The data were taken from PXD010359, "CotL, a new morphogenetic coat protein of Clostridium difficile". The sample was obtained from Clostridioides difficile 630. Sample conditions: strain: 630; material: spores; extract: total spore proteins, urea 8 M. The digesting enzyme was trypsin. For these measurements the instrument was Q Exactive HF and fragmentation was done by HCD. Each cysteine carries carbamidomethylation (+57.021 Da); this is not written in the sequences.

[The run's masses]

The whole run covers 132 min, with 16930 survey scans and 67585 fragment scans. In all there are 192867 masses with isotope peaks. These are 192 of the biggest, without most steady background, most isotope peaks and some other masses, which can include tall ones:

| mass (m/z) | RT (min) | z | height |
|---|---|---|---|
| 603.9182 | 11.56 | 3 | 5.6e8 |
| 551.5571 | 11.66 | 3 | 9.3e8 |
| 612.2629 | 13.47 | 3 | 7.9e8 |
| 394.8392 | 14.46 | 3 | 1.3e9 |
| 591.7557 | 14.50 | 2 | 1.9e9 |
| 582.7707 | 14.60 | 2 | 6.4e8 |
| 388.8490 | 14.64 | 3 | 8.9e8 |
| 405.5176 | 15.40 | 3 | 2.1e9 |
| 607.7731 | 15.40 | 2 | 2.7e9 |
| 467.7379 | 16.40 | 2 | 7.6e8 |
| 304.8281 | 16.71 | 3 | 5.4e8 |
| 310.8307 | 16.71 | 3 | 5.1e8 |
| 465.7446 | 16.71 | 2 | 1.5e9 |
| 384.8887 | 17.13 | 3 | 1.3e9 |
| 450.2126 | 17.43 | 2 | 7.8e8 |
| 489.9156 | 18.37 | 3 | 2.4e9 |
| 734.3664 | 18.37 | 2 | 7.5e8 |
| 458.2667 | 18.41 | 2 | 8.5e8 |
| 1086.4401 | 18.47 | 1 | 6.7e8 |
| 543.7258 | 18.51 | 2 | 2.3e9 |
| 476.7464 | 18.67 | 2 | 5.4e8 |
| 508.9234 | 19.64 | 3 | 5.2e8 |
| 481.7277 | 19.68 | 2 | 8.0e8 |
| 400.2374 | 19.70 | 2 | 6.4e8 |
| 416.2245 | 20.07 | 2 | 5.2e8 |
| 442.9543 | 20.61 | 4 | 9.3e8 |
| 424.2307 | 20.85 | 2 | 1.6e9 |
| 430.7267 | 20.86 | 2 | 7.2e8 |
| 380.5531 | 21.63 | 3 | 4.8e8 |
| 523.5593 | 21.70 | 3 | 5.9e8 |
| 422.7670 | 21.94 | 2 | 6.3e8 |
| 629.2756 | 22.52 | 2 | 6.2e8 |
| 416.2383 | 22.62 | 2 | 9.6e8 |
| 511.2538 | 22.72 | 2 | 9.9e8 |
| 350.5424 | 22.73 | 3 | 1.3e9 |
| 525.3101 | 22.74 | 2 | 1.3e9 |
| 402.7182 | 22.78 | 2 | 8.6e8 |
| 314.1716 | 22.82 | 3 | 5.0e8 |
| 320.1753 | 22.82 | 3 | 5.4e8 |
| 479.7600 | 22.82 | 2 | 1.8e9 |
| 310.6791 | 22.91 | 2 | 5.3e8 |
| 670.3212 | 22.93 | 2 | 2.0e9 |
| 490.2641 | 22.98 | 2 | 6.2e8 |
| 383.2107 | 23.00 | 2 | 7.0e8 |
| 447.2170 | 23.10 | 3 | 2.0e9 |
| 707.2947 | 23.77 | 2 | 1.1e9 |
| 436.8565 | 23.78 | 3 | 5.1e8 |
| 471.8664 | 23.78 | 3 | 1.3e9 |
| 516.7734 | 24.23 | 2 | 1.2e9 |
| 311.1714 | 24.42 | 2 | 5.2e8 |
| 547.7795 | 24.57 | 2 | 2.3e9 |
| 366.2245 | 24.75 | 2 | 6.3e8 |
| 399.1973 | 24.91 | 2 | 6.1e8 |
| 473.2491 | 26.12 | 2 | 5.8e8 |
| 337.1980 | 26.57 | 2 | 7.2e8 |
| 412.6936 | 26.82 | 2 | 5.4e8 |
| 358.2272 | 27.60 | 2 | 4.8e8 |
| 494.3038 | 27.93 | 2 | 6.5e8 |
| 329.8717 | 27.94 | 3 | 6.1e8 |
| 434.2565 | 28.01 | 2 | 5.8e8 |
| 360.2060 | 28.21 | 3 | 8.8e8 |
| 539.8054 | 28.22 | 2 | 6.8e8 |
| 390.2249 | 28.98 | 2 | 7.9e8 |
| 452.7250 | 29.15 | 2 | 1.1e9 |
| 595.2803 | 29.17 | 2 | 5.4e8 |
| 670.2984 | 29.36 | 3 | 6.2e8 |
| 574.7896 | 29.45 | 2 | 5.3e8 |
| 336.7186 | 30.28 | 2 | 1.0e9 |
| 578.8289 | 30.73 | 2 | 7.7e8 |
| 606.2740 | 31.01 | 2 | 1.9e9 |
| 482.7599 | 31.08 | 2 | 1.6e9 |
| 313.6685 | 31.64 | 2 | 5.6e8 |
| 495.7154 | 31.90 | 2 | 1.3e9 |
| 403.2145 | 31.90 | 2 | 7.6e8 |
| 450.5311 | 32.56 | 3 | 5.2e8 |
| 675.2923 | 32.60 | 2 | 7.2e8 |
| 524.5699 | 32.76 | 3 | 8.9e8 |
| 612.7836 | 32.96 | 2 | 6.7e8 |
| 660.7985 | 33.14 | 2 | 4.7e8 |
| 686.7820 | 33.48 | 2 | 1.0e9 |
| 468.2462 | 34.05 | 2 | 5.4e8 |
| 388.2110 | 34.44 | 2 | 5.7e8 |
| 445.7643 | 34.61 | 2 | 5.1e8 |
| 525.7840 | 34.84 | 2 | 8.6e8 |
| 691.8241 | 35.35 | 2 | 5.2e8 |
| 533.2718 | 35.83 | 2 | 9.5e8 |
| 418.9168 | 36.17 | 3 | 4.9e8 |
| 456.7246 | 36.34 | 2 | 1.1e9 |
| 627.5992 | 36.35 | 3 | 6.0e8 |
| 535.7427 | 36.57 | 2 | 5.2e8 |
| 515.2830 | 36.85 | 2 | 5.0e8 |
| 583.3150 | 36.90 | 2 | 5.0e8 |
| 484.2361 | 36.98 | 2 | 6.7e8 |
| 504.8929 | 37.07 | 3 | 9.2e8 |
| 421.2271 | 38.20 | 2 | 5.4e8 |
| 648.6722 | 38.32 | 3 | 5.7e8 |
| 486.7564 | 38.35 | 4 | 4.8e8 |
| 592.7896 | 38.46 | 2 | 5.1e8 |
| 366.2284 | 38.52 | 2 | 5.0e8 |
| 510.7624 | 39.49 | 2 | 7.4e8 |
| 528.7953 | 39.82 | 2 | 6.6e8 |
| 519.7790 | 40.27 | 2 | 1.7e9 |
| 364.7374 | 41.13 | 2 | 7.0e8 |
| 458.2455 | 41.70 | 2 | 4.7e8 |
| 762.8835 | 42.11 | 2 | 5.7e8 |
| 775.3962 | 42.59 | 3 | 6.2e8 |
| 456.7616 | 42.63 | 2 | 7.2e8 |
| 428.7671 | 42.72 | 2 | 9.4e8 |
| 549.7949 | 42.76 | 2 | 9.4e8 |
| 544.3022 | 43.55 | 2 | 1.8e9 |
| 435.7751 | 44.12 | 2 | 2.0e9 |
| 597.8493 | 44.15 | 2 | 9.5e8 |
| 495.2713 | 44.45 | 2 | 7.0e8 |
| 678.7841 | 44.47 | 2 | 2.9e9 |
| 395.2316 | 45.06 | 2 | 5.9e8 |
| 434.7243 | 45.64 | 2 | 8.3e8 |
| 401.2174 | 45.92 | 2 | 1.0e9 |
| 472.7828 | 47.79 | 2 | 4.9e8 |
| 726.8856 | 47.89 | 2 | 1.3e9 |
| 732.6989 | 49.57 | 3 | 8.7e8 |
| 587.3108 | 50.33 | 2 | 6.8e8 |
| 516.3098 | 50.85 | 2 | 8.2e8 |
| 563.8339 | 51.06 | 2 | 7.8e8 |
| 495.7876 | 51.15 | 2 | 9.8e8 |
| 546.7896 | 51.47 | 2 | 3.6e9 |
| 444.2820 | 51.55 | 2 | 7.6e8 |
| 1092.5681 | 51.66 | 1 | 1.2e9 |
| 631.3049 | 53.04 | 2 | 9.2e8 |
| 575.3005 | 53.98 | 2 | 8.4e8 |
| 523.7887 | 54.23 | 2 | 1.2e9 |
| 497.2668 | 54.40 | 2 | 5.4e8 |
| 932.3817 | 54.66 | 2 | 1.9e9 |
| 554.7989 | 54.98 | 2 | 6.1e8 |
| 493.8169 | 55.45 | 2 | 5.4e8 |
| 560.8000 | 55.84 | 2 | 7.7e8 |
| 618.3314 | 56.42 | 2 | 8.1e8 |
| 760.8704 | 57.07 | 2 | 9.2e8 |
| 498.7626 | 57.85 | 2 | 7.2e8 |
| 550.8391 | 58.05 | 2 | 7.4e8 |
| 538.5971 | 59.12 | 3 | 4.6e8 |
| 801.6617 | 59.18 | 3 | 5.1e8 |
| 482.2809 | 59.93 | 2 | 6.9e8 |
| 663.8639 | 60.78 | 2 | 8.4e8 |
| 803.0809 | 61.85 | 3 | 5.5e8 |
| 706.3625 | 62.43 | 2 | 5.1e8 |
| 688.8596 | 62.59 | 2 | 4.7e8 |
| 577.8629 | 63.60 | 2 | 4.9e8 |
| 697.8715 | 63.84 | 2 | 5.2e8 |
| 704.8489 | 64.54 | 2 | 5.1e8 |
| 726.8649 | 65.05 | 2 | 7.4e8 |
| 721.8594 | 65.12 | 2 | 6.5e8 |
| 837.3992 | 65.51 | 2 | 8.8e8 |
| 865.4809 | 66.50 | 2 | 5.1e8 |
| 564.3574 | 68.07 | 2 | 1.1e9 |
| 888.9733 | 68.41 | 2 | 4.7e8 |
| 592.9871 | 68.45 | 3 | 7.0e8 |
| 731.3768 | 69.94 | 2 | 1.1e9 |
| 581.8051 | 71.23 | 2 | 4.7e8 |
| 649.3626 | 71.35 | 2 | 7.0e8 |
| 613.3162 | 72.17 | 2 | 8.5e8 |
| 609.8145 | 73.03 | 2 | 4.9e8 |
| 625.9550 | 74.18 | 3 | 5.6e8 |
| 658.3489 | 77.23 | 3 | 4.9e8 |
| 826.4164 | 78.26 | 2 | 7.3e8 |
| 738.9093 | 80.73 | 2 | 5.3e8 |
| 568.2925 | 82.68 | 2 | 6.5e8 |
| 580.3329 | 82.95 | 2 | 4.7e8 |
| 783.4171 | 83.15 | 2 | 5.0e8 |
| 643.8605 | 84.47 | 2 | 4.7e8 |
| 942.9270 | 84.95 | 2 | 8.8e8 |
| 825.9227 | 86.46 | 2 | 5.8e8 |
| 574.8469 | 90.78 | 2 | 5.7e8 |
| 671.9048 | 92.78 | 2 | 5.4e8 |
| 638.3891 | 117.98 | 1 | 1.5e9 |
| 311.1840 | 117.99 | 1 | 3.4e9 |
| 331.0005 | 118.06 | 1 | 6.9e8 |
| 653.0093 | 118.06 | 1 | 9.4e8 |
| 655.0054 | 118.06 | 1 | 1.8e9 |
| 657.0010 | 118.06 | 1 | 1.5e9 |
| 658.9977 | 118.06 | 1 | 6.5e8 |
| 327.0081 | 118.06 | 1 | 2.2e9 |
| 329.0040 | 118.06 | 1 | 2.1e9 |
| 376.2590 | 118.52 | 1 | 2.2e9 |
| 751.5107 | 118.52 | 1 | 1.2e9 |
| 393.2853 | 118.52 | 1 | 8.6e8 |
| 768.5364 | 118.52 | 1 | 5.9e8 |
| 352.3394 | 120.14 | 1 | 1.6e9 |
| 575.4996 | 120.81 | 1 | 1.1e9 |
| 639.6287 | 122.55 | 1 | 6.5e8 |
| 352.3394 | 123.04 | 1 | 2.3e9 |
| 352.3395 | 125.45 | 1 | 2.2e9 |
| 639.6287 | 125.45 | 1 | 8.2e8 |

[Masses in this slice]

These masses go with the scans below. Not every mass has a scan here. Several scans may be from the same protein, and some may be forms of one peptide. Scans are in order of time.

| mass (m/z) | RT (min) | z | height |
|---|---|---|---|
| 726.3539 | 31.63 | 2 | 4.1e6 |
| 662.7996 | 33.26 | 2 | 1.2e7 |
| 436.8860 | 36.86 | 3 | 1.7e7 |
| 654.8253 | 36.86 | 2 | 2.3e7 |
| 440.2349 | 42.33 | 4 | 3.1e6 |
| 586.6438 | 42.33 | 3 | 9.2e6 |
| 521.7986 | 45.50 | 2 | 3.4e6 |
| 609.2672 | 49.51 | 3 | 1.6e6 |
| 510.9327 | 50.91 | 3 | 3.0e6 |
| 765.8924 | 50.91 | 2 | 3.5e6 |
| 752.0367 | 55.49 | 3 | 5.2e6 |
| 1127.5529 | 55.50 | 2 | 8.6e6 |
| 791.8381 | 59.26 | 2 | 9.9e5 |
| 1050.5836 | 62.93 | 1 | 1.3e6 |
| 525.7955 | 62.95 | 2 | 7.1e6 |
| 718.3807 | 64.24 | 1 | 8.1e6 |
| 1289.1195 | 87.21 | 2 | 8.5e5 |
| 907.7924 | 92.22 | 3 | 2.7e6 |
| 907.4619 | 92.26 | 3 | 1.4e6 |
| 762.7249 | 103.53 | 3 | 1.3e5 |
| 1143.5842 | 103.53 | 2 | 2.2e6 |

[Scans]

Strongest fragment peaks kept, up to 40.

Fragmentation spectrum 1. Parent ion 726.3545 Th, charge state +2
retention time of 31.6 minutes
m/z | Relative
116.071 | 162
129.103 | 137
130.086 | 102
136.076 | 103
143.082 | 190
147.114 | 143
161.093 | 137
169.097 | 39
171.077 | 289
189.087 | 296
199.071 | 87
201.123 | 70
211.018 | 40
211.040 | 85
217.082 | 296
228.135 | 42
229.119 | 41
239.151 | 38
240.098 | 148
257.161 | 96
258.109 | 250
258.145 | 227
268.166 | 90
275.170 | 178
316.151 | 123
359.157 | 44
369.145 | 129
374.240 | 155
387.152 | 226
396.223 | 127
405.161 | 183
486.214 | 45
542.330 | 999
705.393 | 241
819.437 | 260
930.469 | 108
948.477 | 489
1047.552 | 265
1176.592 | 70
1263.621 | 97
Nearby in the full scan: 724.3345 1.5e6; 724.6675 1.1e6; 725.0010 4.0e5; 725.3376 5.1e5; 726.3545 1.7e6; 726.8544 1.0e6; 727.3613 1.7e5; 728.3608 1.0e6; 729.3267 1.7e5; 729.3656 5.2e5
Labelled peaks:
ion	m/z
y1	147.114
y2	275.170
y3	374.240
y5	542.330
y6	705.393
y7	819.437
y8	948.477
y9	1047.552
y10	1176.592
y11	1263.621
b2	189.087
b4	405.161
y1-H2O	129.103
y1-NH3	130.086
y2-H2O	257.161
y2-NH3	258.145
y8-H2O	930.469
b2-H2O	171.077
b3-H2O	258.109
b4-H2O	387.152
a2	161.093
PA internal	169.097
SE-H2O internal	199.071
EV-CO internal	201.123
SE internal	217.082
VQ internal	228.135
EV internal	229.119
PAV internal	268.166
SEV internal	316.151
PAVQ internal	396.223
imm. Y	136.076
Sequence: STSEVENYPAVQK
Estimated probability: 0.99
Runners-up: none in contention

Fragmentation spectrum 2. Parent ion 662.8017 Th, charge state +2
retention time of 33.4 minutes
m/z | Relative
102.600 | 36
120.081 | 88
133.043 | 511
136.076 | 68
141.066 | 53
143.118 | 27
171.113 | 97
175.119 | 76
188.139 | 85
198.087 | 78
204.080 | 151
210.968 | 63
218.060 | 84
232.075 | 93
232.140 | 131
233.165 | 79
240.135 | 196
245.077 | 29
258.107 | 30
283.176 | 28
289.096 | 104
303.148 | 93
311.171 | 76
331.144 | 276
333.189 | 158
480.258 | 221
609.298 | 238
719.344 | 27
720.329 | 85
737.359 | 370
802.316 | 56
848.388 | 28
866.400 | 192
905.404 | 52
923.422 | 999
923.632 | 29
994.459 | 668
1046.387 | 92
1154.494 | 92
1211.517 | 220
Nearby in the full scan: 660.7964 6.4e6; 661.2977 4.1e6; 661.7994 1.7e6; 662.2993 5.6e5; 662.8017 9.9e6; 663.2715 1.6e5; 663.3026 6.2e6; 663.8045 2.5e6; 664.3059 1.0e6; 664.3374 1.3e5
Labelled peaks:
ion	m/z
y1	175.119
y2	232.140
y3	333.189
y4	480.258
y5	609.298
y6	737.359
y7	866.400
y8	923.422
y9	994.459
y10	1154.494
y11	1211.517
b2	171.113
b3	331.144
y6-H2O	719.344
y6-NH3	720.329
y7-H2O	848.388
y8-H2O	905.404
a2	143.118
a3	303.148
CA-CO internal	204.080
GC internal	218.060
CA internal	232.075
EQ internal	258.107
GCA internal	289.096
imm. F	120.081
imm. C(cam)	133.043
Sequence: LGCAGEQEFTGR
Estimated probability: 0.99
Runners-up: none in contention

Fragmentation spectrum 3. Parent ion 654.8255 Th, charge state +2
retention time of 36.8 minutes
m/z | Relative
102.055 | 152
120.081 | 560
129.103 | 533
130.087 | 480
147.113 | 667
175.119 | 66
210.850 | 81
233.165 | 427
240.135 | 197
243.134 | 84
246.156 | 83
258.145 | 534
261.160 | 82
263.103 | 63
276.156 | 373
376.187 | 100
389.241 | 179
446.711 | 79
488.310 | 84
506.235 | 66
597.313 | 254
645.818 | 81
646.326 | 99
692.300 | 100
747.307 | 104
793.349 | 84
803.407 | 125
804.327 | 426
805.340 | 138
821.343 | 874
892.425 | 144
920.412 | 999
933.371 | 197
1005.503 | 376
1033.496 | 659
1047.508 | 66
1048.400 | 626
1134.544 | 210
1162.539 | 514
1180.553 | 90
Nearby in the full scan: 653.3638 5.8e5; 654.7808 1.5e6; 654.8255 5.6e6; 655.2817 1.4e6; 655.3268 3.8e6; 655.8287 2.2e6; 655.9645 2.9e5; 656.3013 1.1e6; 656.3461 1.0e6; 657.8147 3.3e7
Labelled peaks:
ion	m/z
y1	147.113
y2	276.156
y3	389.241
y4	488.310
y10^2	597.313
b4	506.235
b6	692.300
b7	821.343
b8	920.412
b9	1033.496
b10	1162.539
y1-H2O	129.103
y1-NH3	130.087
y2-H2O	258.145
a7	793.349
a9	1005.503
a10	1134.544
p-H2O^2	645.818
LE internal	243.134
imm. E	102.055
imm. F	120.081
p-H2O^2 13C	646.326
Sequence: DSFRGEEVLEK
Estimated probability: 0.99
Runners-up: none in contention

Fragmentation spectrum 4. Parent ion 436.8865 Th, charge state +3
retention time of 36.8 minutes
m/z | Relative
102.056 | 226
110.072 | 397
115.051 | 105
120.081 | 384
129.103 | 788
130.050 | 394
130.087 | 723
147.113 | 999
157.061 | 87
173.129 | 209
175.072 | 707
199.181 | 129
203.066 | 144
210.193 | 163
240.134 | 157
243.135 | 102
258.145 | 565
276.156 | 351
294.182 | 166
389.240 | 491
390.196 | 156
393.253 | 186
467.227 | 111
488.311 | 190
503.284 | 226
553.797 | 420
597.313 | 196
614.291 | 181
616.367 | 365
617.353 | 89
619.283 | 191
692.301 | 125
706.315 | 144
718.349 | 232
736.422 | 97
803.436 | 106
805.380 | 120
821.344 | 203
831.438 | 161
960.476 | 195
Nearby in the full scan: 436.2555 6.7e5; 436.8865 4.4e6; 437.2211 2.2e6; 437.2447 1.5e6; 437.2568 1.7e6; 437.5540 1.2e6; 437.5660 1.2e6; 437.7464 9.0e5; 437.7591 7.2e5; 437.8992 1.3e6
Same neutral mass as scan 3, at another charge and at about the same time. The peaks in common include that scan's b6, b7, y1, y2, y3, y4 and y10^2.
Labelled peaks:
ion	m/z
y1	147.113
y2	276.156
y3	389.240
y4	488.311
y5	617.353
y9^2	553.797
y10^2	597.313
b2	203.066
b6	692.301
b7	821.344
y1-H2O	129.103
y1-NH3	130.087
y2-H2O	258.145
a2	175.072
LE internal	243.135
imm. E	102.056
imm. F	120.081
Sequence: DSFRGEEVLEK
Estimated probability: 0.99
Runners-up: none in contention

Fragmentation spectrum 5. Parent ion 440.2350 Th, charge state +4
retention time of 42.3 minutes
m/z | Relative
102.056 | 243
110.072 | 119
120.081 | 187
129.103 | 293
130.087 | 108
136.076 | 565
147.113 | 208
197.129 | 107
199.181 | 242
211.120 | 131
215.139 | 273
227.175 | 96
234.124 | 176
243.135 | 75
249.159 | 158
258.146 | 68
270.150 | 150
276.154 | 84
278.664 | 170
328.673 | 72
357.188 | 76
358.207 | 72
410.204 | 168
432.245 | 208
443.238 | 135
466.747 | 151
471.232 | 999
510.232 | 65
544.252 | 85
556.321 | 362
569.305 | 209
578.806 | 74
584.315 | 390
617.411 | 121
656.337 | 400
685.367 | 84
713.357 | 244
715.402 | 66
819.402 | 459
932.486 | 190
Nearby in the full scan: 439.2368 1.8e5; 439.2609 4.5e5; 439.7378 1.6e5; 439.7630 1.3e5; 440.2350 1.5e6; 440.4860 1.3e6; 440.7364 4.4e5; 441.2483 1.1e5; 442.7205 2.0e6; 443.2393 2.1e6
Labelled peaks:
ion	m/z
y1	147.113
y2	276.154
y4	432.245
y5	569.305
y6	656.337
y6^2	328.673
y7	819.402
y7^2	410.204
y8	932.486
y8^2	466.747
b3	357.188
b4	471.232
b5	584.315
b6	713.357
y1-H2O	129.103
y1-NH3	130.087
y2-H2O	258.146
y10-H2O^2	578.806
b2-NH3	211.120
a4	443.238
a5	556.321
a6	685.367
IL-CO internal	199.181
IE-CO internal	215.139
IL internal	227.175
IE internal	243.135
imm. E	102.056
imm. H	110.072
imm. Y	136.076
Sequence: ARENIEILYSHGVEK
Estimated probability: 0.99
Runners-up: none in contention

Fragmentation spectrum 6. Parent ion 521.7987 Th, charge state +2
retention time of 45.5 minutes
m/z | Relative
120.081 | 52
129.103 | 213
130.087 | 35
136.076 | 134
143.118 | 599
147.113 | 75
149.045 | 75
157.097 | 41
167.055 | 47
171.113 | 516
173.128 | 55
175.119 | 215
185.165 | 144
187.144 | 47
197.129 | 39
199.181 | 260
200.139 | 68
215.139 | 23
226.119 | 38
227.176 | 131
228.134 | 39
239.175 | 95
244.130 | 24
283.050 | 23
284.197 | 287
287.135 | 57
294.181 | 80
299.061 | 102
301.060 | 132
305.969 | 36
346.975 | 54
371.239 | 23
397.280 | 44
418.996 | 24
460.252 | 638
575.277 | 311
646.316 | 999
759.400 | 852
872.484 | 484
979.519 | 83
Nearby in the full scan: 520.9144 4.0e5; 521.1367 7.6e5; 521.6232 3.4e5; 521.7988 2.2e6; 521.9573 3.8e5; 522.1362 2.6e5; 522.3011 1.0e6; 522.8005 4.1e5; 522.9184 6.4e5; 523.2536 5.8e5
Labelled peaks:
ion	m/z
y1	175.119
y4	460.252
y5	575.277
y6	646.316
y7	759.400
y8	872.484
b2	171.113
b3	284.197
b4	397.280
y2-NH3	287.135
a2	143.118
GV-CO internal	129.103
GV internal	157.097
IL-CO internal	199.181
IL internal	227.176
Sequence: AVILAN(deam)GVER
Estimated probability: 0.99
Runners-up: none in contention

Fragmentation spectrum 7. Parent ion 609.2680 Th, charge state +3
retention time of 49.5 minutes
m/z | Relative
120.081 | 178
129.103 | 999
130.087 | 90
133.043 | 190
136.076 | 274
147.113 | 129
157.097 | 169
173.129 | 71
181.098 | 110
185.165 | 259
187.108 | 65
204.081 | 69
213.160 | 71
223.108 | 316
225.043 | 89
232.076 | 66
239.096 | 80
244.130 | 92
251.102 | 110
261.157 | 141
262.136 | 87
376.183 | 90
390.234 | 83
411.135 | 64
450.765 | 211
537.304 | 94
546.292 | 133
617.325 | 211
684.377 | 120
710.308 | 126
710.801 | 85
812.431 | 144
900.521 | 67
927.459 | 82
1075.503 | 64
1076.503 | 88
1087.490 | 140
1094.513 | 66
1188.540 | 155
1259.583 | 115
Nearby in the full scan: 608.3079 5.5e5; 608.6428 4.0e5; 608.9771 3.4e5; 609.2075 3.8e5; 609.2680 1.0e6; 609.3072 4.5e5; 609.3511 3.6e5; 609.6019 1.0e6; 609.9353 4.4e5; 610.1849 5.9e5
Labelled peaks:
ion	m/z
y1	147.113
y3	390.234
y4	537.304
y5	684.377
y7	812.431
y8	927.459
y9	1087.490
y10	1188.540
y11	1259.583
y12^2	710.308
b2	157.097
b3	244.130
y1-NH3	130.087
y3-NH3^2	187.108
a2	129.103
CA-CO internal	204.081
SY-CO internal	223.108
CA internal	232.076
SY internal	251.102
SYC internal	411.135
imm. F	120.081
imm. C(cam)	133.043
imm. Y	136.076
Sequence: GVSYCATCDGAFFKDK
Estimated probability: 0.99
Runners-up: none in contention

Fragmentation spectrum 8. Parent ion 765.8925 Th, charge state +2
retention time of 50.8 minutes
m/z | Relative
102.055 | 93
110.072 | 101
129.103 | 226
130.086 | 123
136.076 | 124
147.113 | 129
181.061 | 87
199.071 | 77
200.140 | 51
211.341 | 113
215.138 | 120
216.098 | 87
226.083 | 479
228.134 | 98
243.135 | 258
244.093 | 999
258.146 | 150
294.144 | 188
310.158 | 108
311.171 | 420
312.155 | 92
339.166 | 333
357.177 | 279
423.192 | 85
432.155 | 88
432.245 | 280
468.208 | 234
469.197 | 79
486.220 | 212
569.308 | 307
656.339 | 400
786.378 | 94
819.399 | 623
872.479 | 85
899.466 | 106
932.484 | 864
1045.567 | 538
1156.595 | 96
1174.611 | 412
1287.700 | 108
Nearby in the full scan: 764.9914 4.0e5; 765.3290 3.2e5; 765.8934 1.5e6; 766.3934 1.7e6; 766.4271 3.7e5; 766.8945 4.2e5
Against scan 5, the neutral mass is about 227.14 Da lighter. The peaks in common include scan 5's y1, y4, y5, y6, y7 and y8. Shifted by that mass: that scan's b4 to 244.093 (b2 here), b5 to 357.177 (b3 here), b6 to 486.220 (b4 here).
Labelled peaks:
ion	m/z
y1	147.113
y4	432.245
y5	569.308
y6	656.339
y7	819.399
y8	932.484
y9	1045.567
y10	1174.611
y11	1287.700
b2	244.093
b3	357.177
b4	486.220
y1-H2O	129.103
y1-NH3	130.086
y2-H2O	258.146
y10-H2O	1156.595
b2-H2O	226.083
b3-H2O	339.166
b4-H2O	468.208
b4-NH3	469.197
a1	102.055
a2	216.098
NI-CO internal	200.140
IE-CO internal	215.138
NI internal	228.134
IE internal	243.135
imm. H	110.072
imm. Y	136.076
Sequence: ENIEILYSHGVEK
Estimated probability: 0.99
Runners-up: none in contention

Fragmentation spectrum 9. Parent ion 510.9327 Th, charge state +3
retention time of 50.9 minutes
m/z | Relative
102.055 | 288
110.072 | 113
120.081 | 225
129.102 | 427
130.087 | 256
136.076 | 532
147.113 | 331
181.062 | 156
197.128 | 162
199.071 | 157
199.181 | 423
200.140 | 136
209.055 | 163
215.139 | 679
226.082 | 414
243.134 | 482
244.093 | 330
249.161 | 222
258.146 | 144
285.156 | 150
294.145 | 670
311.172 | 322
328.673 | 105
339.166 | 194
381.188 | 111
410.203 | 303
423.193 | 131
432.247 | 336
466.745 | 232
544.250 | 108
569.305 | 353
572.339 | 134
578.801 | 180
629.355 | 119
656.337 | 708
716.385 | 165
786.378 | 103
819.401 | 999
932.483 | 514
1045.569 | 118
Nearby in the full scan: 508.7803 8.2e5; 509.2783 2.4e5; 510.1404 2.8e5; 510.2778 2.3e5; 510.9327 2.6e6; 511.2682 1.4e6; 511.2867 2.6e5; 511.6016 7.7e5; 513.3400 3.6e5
Same neutral mass as scan 8, in a different charge state and at about the same time. Recurring here: that scan's b2, y1, y4, y5, y6, y7, y8 and y9.
Labelled peaks:
ion	m/z
y1	147.113
y4	432.247
y5	569.305
y5^2	285.156
y6	656.337
y6^2	328.673
y7	819.401
y7^2	410.203
y8	932.483
y8^2	466.745
y9	1045.569
b2	244.093
y1-H2O	129.102
y1-NH3	130.087
y2-H2O	258.146
y10-H2O^2	578.801
b2-H2O	226.082
b3-H2O	339.166
a1	102.055
IE-CO internal	215.139
IE internal	243.134
SHGV internal	381.188
imm. H	110.072
imm. Y	136.076
Sequence: ENIEILYSHGVEK
Estimated probability: 0.99
Runners-up: none in contention

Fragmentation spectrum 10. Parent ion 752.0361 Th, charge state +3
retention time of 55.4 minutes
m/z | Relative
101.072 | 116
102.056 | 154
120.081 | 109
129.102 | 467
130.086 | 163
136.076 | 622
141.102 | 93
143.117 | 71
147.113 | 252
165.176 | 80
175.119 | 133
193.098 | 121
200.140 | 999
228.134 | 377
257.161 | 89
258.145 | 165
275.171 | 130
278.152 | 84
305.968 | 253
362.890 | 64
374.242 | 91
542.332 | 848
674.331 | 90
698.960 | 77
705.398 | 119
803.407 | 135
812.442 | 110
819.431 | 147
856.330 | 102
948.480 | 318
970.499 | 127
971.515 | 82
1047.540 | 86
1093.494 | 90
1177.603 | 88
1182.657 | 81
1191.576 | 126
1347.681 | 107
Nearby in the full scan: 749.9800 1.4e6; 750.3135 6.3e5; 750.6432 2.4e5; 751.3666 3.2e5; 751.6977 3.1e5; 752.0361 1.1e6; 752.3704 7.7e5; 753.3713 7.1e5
Against scan 1, the neutral mass is about 802.39 Da heavier. Shared peaks include scan 1's y1, y2, y3, y5, y6, y7, y8 and y9.
Labelled peaks:
ion	m/z
y1	147.113
y2	275.171
y3	374.242
y5	542.332
y6	705.398
y7	819.431
y8	948.480
y9	1047.540
b2	228.134
b8	803.407
y1-H2O	129.102
y1-NH3	130.086
y2-H2O	257.161
y2-NH3	258.145
y12-NH3^2	674.331
a2	200.140
imm. Q	101.072
imm. E	102.056
imm. Y	136.076
Sequence: NIYGGQVASTSEVENYPAVQK
Estimated probability: 0.99
Runners-up: none in contention

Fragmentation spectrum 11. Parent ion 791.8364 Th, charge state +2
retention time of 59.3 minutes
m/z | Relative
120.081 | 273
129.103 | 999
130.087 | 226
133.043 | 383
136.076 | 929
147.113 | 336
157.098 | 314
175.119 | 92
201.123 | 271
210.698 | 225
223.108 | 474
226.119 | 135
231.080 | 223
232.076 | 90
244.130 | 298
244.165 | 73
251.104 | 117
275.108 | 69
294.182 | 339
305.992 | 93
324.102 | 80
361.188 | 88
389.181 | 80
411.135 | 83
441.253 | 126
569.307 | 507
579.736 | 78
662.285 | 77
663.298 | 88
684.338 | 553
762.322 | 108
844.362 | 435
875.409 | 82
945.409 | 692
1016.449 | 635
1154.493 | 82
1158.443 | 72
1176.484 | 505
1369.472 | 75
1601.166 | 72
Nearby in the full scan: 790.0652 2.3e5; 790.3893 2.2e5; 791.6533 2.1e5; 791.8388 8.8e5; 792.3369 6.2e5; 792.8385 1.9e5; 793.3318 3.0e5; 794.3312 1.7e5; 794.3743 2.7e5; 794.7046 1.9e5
Against scan 7, the neutral mass is about 243.12 Da lighter. The peaks in common include that scan's b2, b3 and y1. Shifted by that mass: scan 7's y4 to 294.182 (y2 here), y5 to 441.253 (y3 here), y7 to 569.307 (y5 here), y8 to 684.338 (y6 here), y9 to 844.362 (y7 here).
Labelled peaks:
ion	m/z
y1	147.113
y2	294.182
y3	441.253
y5	569.307
y6	684.338
y7	844.362
y8	945.409
y9	1016.449
y10	1176.484
b2	157.098
b3	244.130
y1-NH3	130.087
y10-H2O^2	579.736
b3-H2O	226.119
b4-H2O	389.181
a2	129.103
SY-CO internal	223.108
CA internal	232.076
SY internal	251.104
YC internal	324.102
SYC internal	411.135
imm. F	120.081
imm. C(cam)	133.043
imm. Y	136.076
Sequence: GVSYCATCDGAFFK
Estimated probability: 0.99
Runners-up: none in contention

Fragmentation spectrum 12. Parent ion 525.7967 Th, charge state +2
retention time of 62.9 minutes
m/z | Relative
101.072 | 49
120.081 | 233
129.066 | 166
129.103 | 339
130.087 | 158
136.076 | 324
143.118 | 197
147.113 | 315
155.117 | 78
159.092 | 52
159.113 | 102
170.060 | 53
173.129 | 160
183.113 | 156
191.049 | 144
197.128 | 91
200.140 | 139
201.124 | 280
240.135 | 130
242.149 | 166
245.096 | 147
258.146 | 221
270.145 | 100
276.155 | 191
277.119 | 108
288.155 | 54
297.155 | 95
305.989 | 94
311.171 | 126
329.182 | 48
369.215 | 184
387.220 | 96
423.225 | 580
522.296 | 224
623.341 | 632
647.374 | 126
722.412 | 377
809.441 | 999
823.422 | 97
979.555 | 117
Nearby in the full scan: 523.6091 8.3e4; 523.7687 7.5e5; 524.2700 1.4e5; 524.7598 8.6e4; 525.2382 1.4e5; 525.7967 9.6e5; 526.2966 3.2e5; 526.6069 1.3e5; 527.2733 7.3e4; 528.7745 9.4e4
Labelled peaks:
ion	m/z
y1	147.113
y2	276.155
y3	423.225
y4	522.296
y5	623.341
y6	722.412
y7	809.441
y9	979.555
b2	129.066
b3	242.149
b4	329.182
y1-H2O	129.103
y1-NH3	130.087
y2-H2O	258.146
b4-H2O	311.171
a2	101.072
LS-CO internal	173.129
LS-H2O internal	183.113
LS internal	201.124
SVT-H2O internal	270.145
FE internal	277.119
SVT internal	288.155
imm. F	120.081
Sequence: AGLSVTVFEK
Estimated probability: 0.99
Runners-up: none in contention

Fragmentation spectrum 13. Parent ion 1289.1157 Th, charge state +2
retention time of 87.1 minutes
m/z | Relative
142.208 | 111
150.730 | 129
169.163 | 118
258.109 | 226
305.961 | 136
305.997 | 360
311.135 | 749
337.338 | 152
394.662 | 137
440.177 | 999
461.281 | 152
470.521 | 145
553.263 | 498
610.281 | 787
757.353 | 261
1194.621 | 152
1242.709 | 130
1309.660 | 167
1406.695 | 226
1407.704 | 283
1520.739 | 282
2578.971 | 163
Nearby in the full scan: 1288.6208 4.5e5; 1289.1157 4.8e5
Labelled peaks: none made
Sequence: no confident match

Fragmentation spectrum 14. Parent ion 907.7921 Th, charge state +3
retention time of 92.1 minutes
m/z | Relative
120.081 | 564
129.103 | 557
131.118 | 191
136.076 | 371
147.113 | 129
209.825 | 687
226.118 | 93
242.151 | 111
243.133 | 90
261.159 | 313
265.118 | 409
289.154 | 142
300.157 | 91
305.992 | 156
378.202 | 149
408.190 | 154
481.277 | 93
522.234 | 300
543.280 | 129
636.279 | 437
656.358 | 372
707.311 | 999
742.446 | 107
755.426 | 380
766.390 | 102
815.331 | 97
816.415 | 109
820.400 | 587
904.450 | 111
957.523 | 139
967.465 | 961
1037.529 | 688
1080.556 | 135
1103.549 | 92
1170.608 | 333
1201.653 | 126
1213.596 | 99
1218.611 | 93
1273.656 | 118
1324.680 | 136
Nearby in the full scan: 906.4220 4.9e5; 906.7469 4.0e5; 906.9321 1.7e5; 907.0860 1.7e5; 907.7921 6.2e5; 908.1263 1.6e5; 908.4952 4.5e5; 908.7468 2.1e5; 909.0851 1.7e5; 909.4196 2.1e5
Labelled peaks:
ion	m/z
y1	147.113
y3	408.190
y4	522.234
y5	636.279
y6	707.311
y7	820.400
y8	967.465
y9	1080.556
b5	543.280
b6	656.358
b7	755.426
y1-H2O	129.103
b2-H2O	226.118
LE internal	243.133
LF internal	261.159
EVA internal	300.157
imm. F	120.081
Sequence: DKEVAIVGGGNTALEDALFLANNCTK as its M+1 isotope
Estimated probability: 0.85
Runners-up: none in contention

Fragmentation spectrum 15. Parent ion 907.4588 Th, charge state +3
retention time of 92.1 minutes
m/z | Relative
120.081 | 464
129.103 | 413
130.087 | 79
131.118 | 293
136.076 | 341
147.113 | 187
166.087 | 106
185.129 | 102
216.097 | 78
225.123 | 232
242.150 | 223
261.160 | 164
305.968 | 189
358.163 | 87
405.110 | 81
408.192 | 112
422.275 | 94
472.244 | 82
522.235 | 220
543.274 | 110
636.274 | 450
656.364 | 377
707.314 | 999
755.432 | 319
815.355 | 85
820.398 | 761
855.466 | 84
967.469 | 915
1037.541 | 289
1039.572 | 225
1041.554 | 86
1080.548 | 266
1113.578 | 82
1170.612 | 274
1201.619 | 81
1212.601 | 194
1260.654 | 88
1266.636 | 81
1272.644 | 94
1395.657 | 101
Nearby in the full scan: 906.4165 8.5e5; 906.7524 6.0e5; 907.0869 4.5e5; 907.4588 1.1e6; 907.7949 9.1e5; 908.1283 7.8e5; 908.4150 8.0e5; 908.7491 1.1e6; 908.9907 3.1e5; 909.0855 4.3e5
Labelled peaks:
ion	m/z
y1	147.113
y3	408.192
y4	522.235
y5	636.274
y6	707.314
y7	820.398
y8	967.469
y9	1080.548
y12	1395.657
b4	472.244
b5	543.274
b6	656.364
b7	755.432
y1-H2O	129.103
y1-NH3	130.087
AI internal	185.129
NT internal	216.097
LF internal	261.160
LED internal	358.163
imm. F	120.081
Sequence: DKEVAIVGGGNTALEDALFLANNCTK
Estimated probability: 0.99
Runners-up: none in contention

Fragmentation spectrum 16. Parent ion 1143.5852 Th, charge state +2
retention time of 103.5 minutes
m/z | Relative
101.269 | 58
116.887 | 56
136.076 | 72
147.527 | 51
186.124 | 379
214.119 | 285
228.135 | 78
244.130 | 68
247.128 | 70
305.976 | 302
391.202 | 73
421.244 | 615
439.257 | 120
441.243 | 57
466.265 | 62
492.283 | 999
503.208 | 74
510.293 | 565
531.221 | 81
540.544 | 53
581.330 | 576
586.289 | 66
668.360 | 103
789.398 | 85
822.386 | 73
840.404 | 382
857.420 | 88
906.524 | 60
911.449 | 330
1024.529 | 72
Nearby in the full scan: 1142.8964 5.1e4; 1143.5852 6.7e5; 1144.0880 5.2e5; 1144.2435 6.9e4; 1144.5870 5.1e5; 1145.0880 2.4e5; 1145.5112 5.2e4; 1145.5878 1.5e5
Labelled peaks:
ion	m/z
y2	247.128
y7	822.386
b4	439.257
b5	510.293
b6	581.330
b7	668.360
b9	840.404
b10	911.449
b11	1024.529
b4-H2O	421.244
b5-H2O	492.283
NV-CO internal	186.124
NV internal	214.119
VQ internal	228.135
TAA internal	244.130
imm. Y	136.076
Sequence: (pyro)-QIITAASDGAIAAVQAANYINVE
Estimated probability: 0.90
Runners-up: none in contention

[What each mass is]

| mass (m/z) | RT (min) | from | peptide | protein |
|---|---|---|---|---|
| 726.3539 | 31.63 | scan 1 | STSEVENYPAVQK | trxB2 |
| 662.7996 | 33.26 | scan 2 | LGCAGEQEFTGR | trxB2 |
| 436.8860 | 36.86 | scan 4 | DSFRGEEVLEK | trxB2 |
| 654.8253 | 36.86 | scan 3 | DSFRGEEVLEK | trxB2 |
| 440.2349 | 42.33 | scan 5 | ARENIEILYSHGVEK | trxB2 |
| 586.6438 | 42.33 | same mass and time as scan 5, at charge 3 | ARENIEILYSHGVEK | trxB2 |
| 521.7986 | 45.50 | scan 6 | AVILAN(deam)GVER | trxB2 |
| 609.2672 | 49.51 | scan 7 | GVSYCATCDGAFFKDK | trxB2 |
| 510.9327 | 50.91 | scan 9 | ENIEILYSHGVEK | trxB2 |
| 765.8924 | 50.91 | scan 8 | ENIEILYSHGVEK | trxB2 |
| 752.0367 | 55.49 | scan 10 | NIYGGQVASTSEVENYPAVQK | trxB2 |
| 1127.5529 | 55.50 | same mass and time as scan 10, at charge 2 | NIYGGQVASTSEVENYPAVQK | trxB2 |
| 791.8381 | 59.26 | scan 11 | GVSYCATCDGAFFK | trxB2 |
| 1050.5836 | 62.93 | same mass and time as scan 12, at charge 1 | AGLSVTVFEK | trxB2 |
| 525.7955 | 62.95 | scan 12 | AGLSVTVFEK | trxB2 |
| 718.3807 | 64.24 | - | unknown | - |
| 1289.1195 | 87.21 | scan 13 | unknown | - |
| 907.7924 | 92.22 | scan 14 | DKEVAIVGGGNTALEDALFLANNCTK as its M+1 isotope | trxB2 |
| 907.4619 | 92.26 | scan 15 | DKEVAIVGGGNTALEDALFLANNCTK | trxB2 |
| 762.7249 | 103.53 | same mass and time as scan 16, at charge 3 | (pyro)-QIITAASDGAIAAVQAANYINVE | trxB2 |
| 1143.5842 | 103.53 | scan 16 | (pyro)-QIITAASDGAIAAVQAANYINVE | trxB2 |

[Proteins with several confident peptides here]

- Scans 1, 2, 3, 4, 5, 6, 7, 8, 9, 10, 11, 12, 14, 15 and 16: 12 peptides of Thioredoxin reductase (trxB2, Q185Q5). These scans cover residues 23-53, 102-111, 114-165, 173-183, 187-201 and 280-302 of its 302 residues.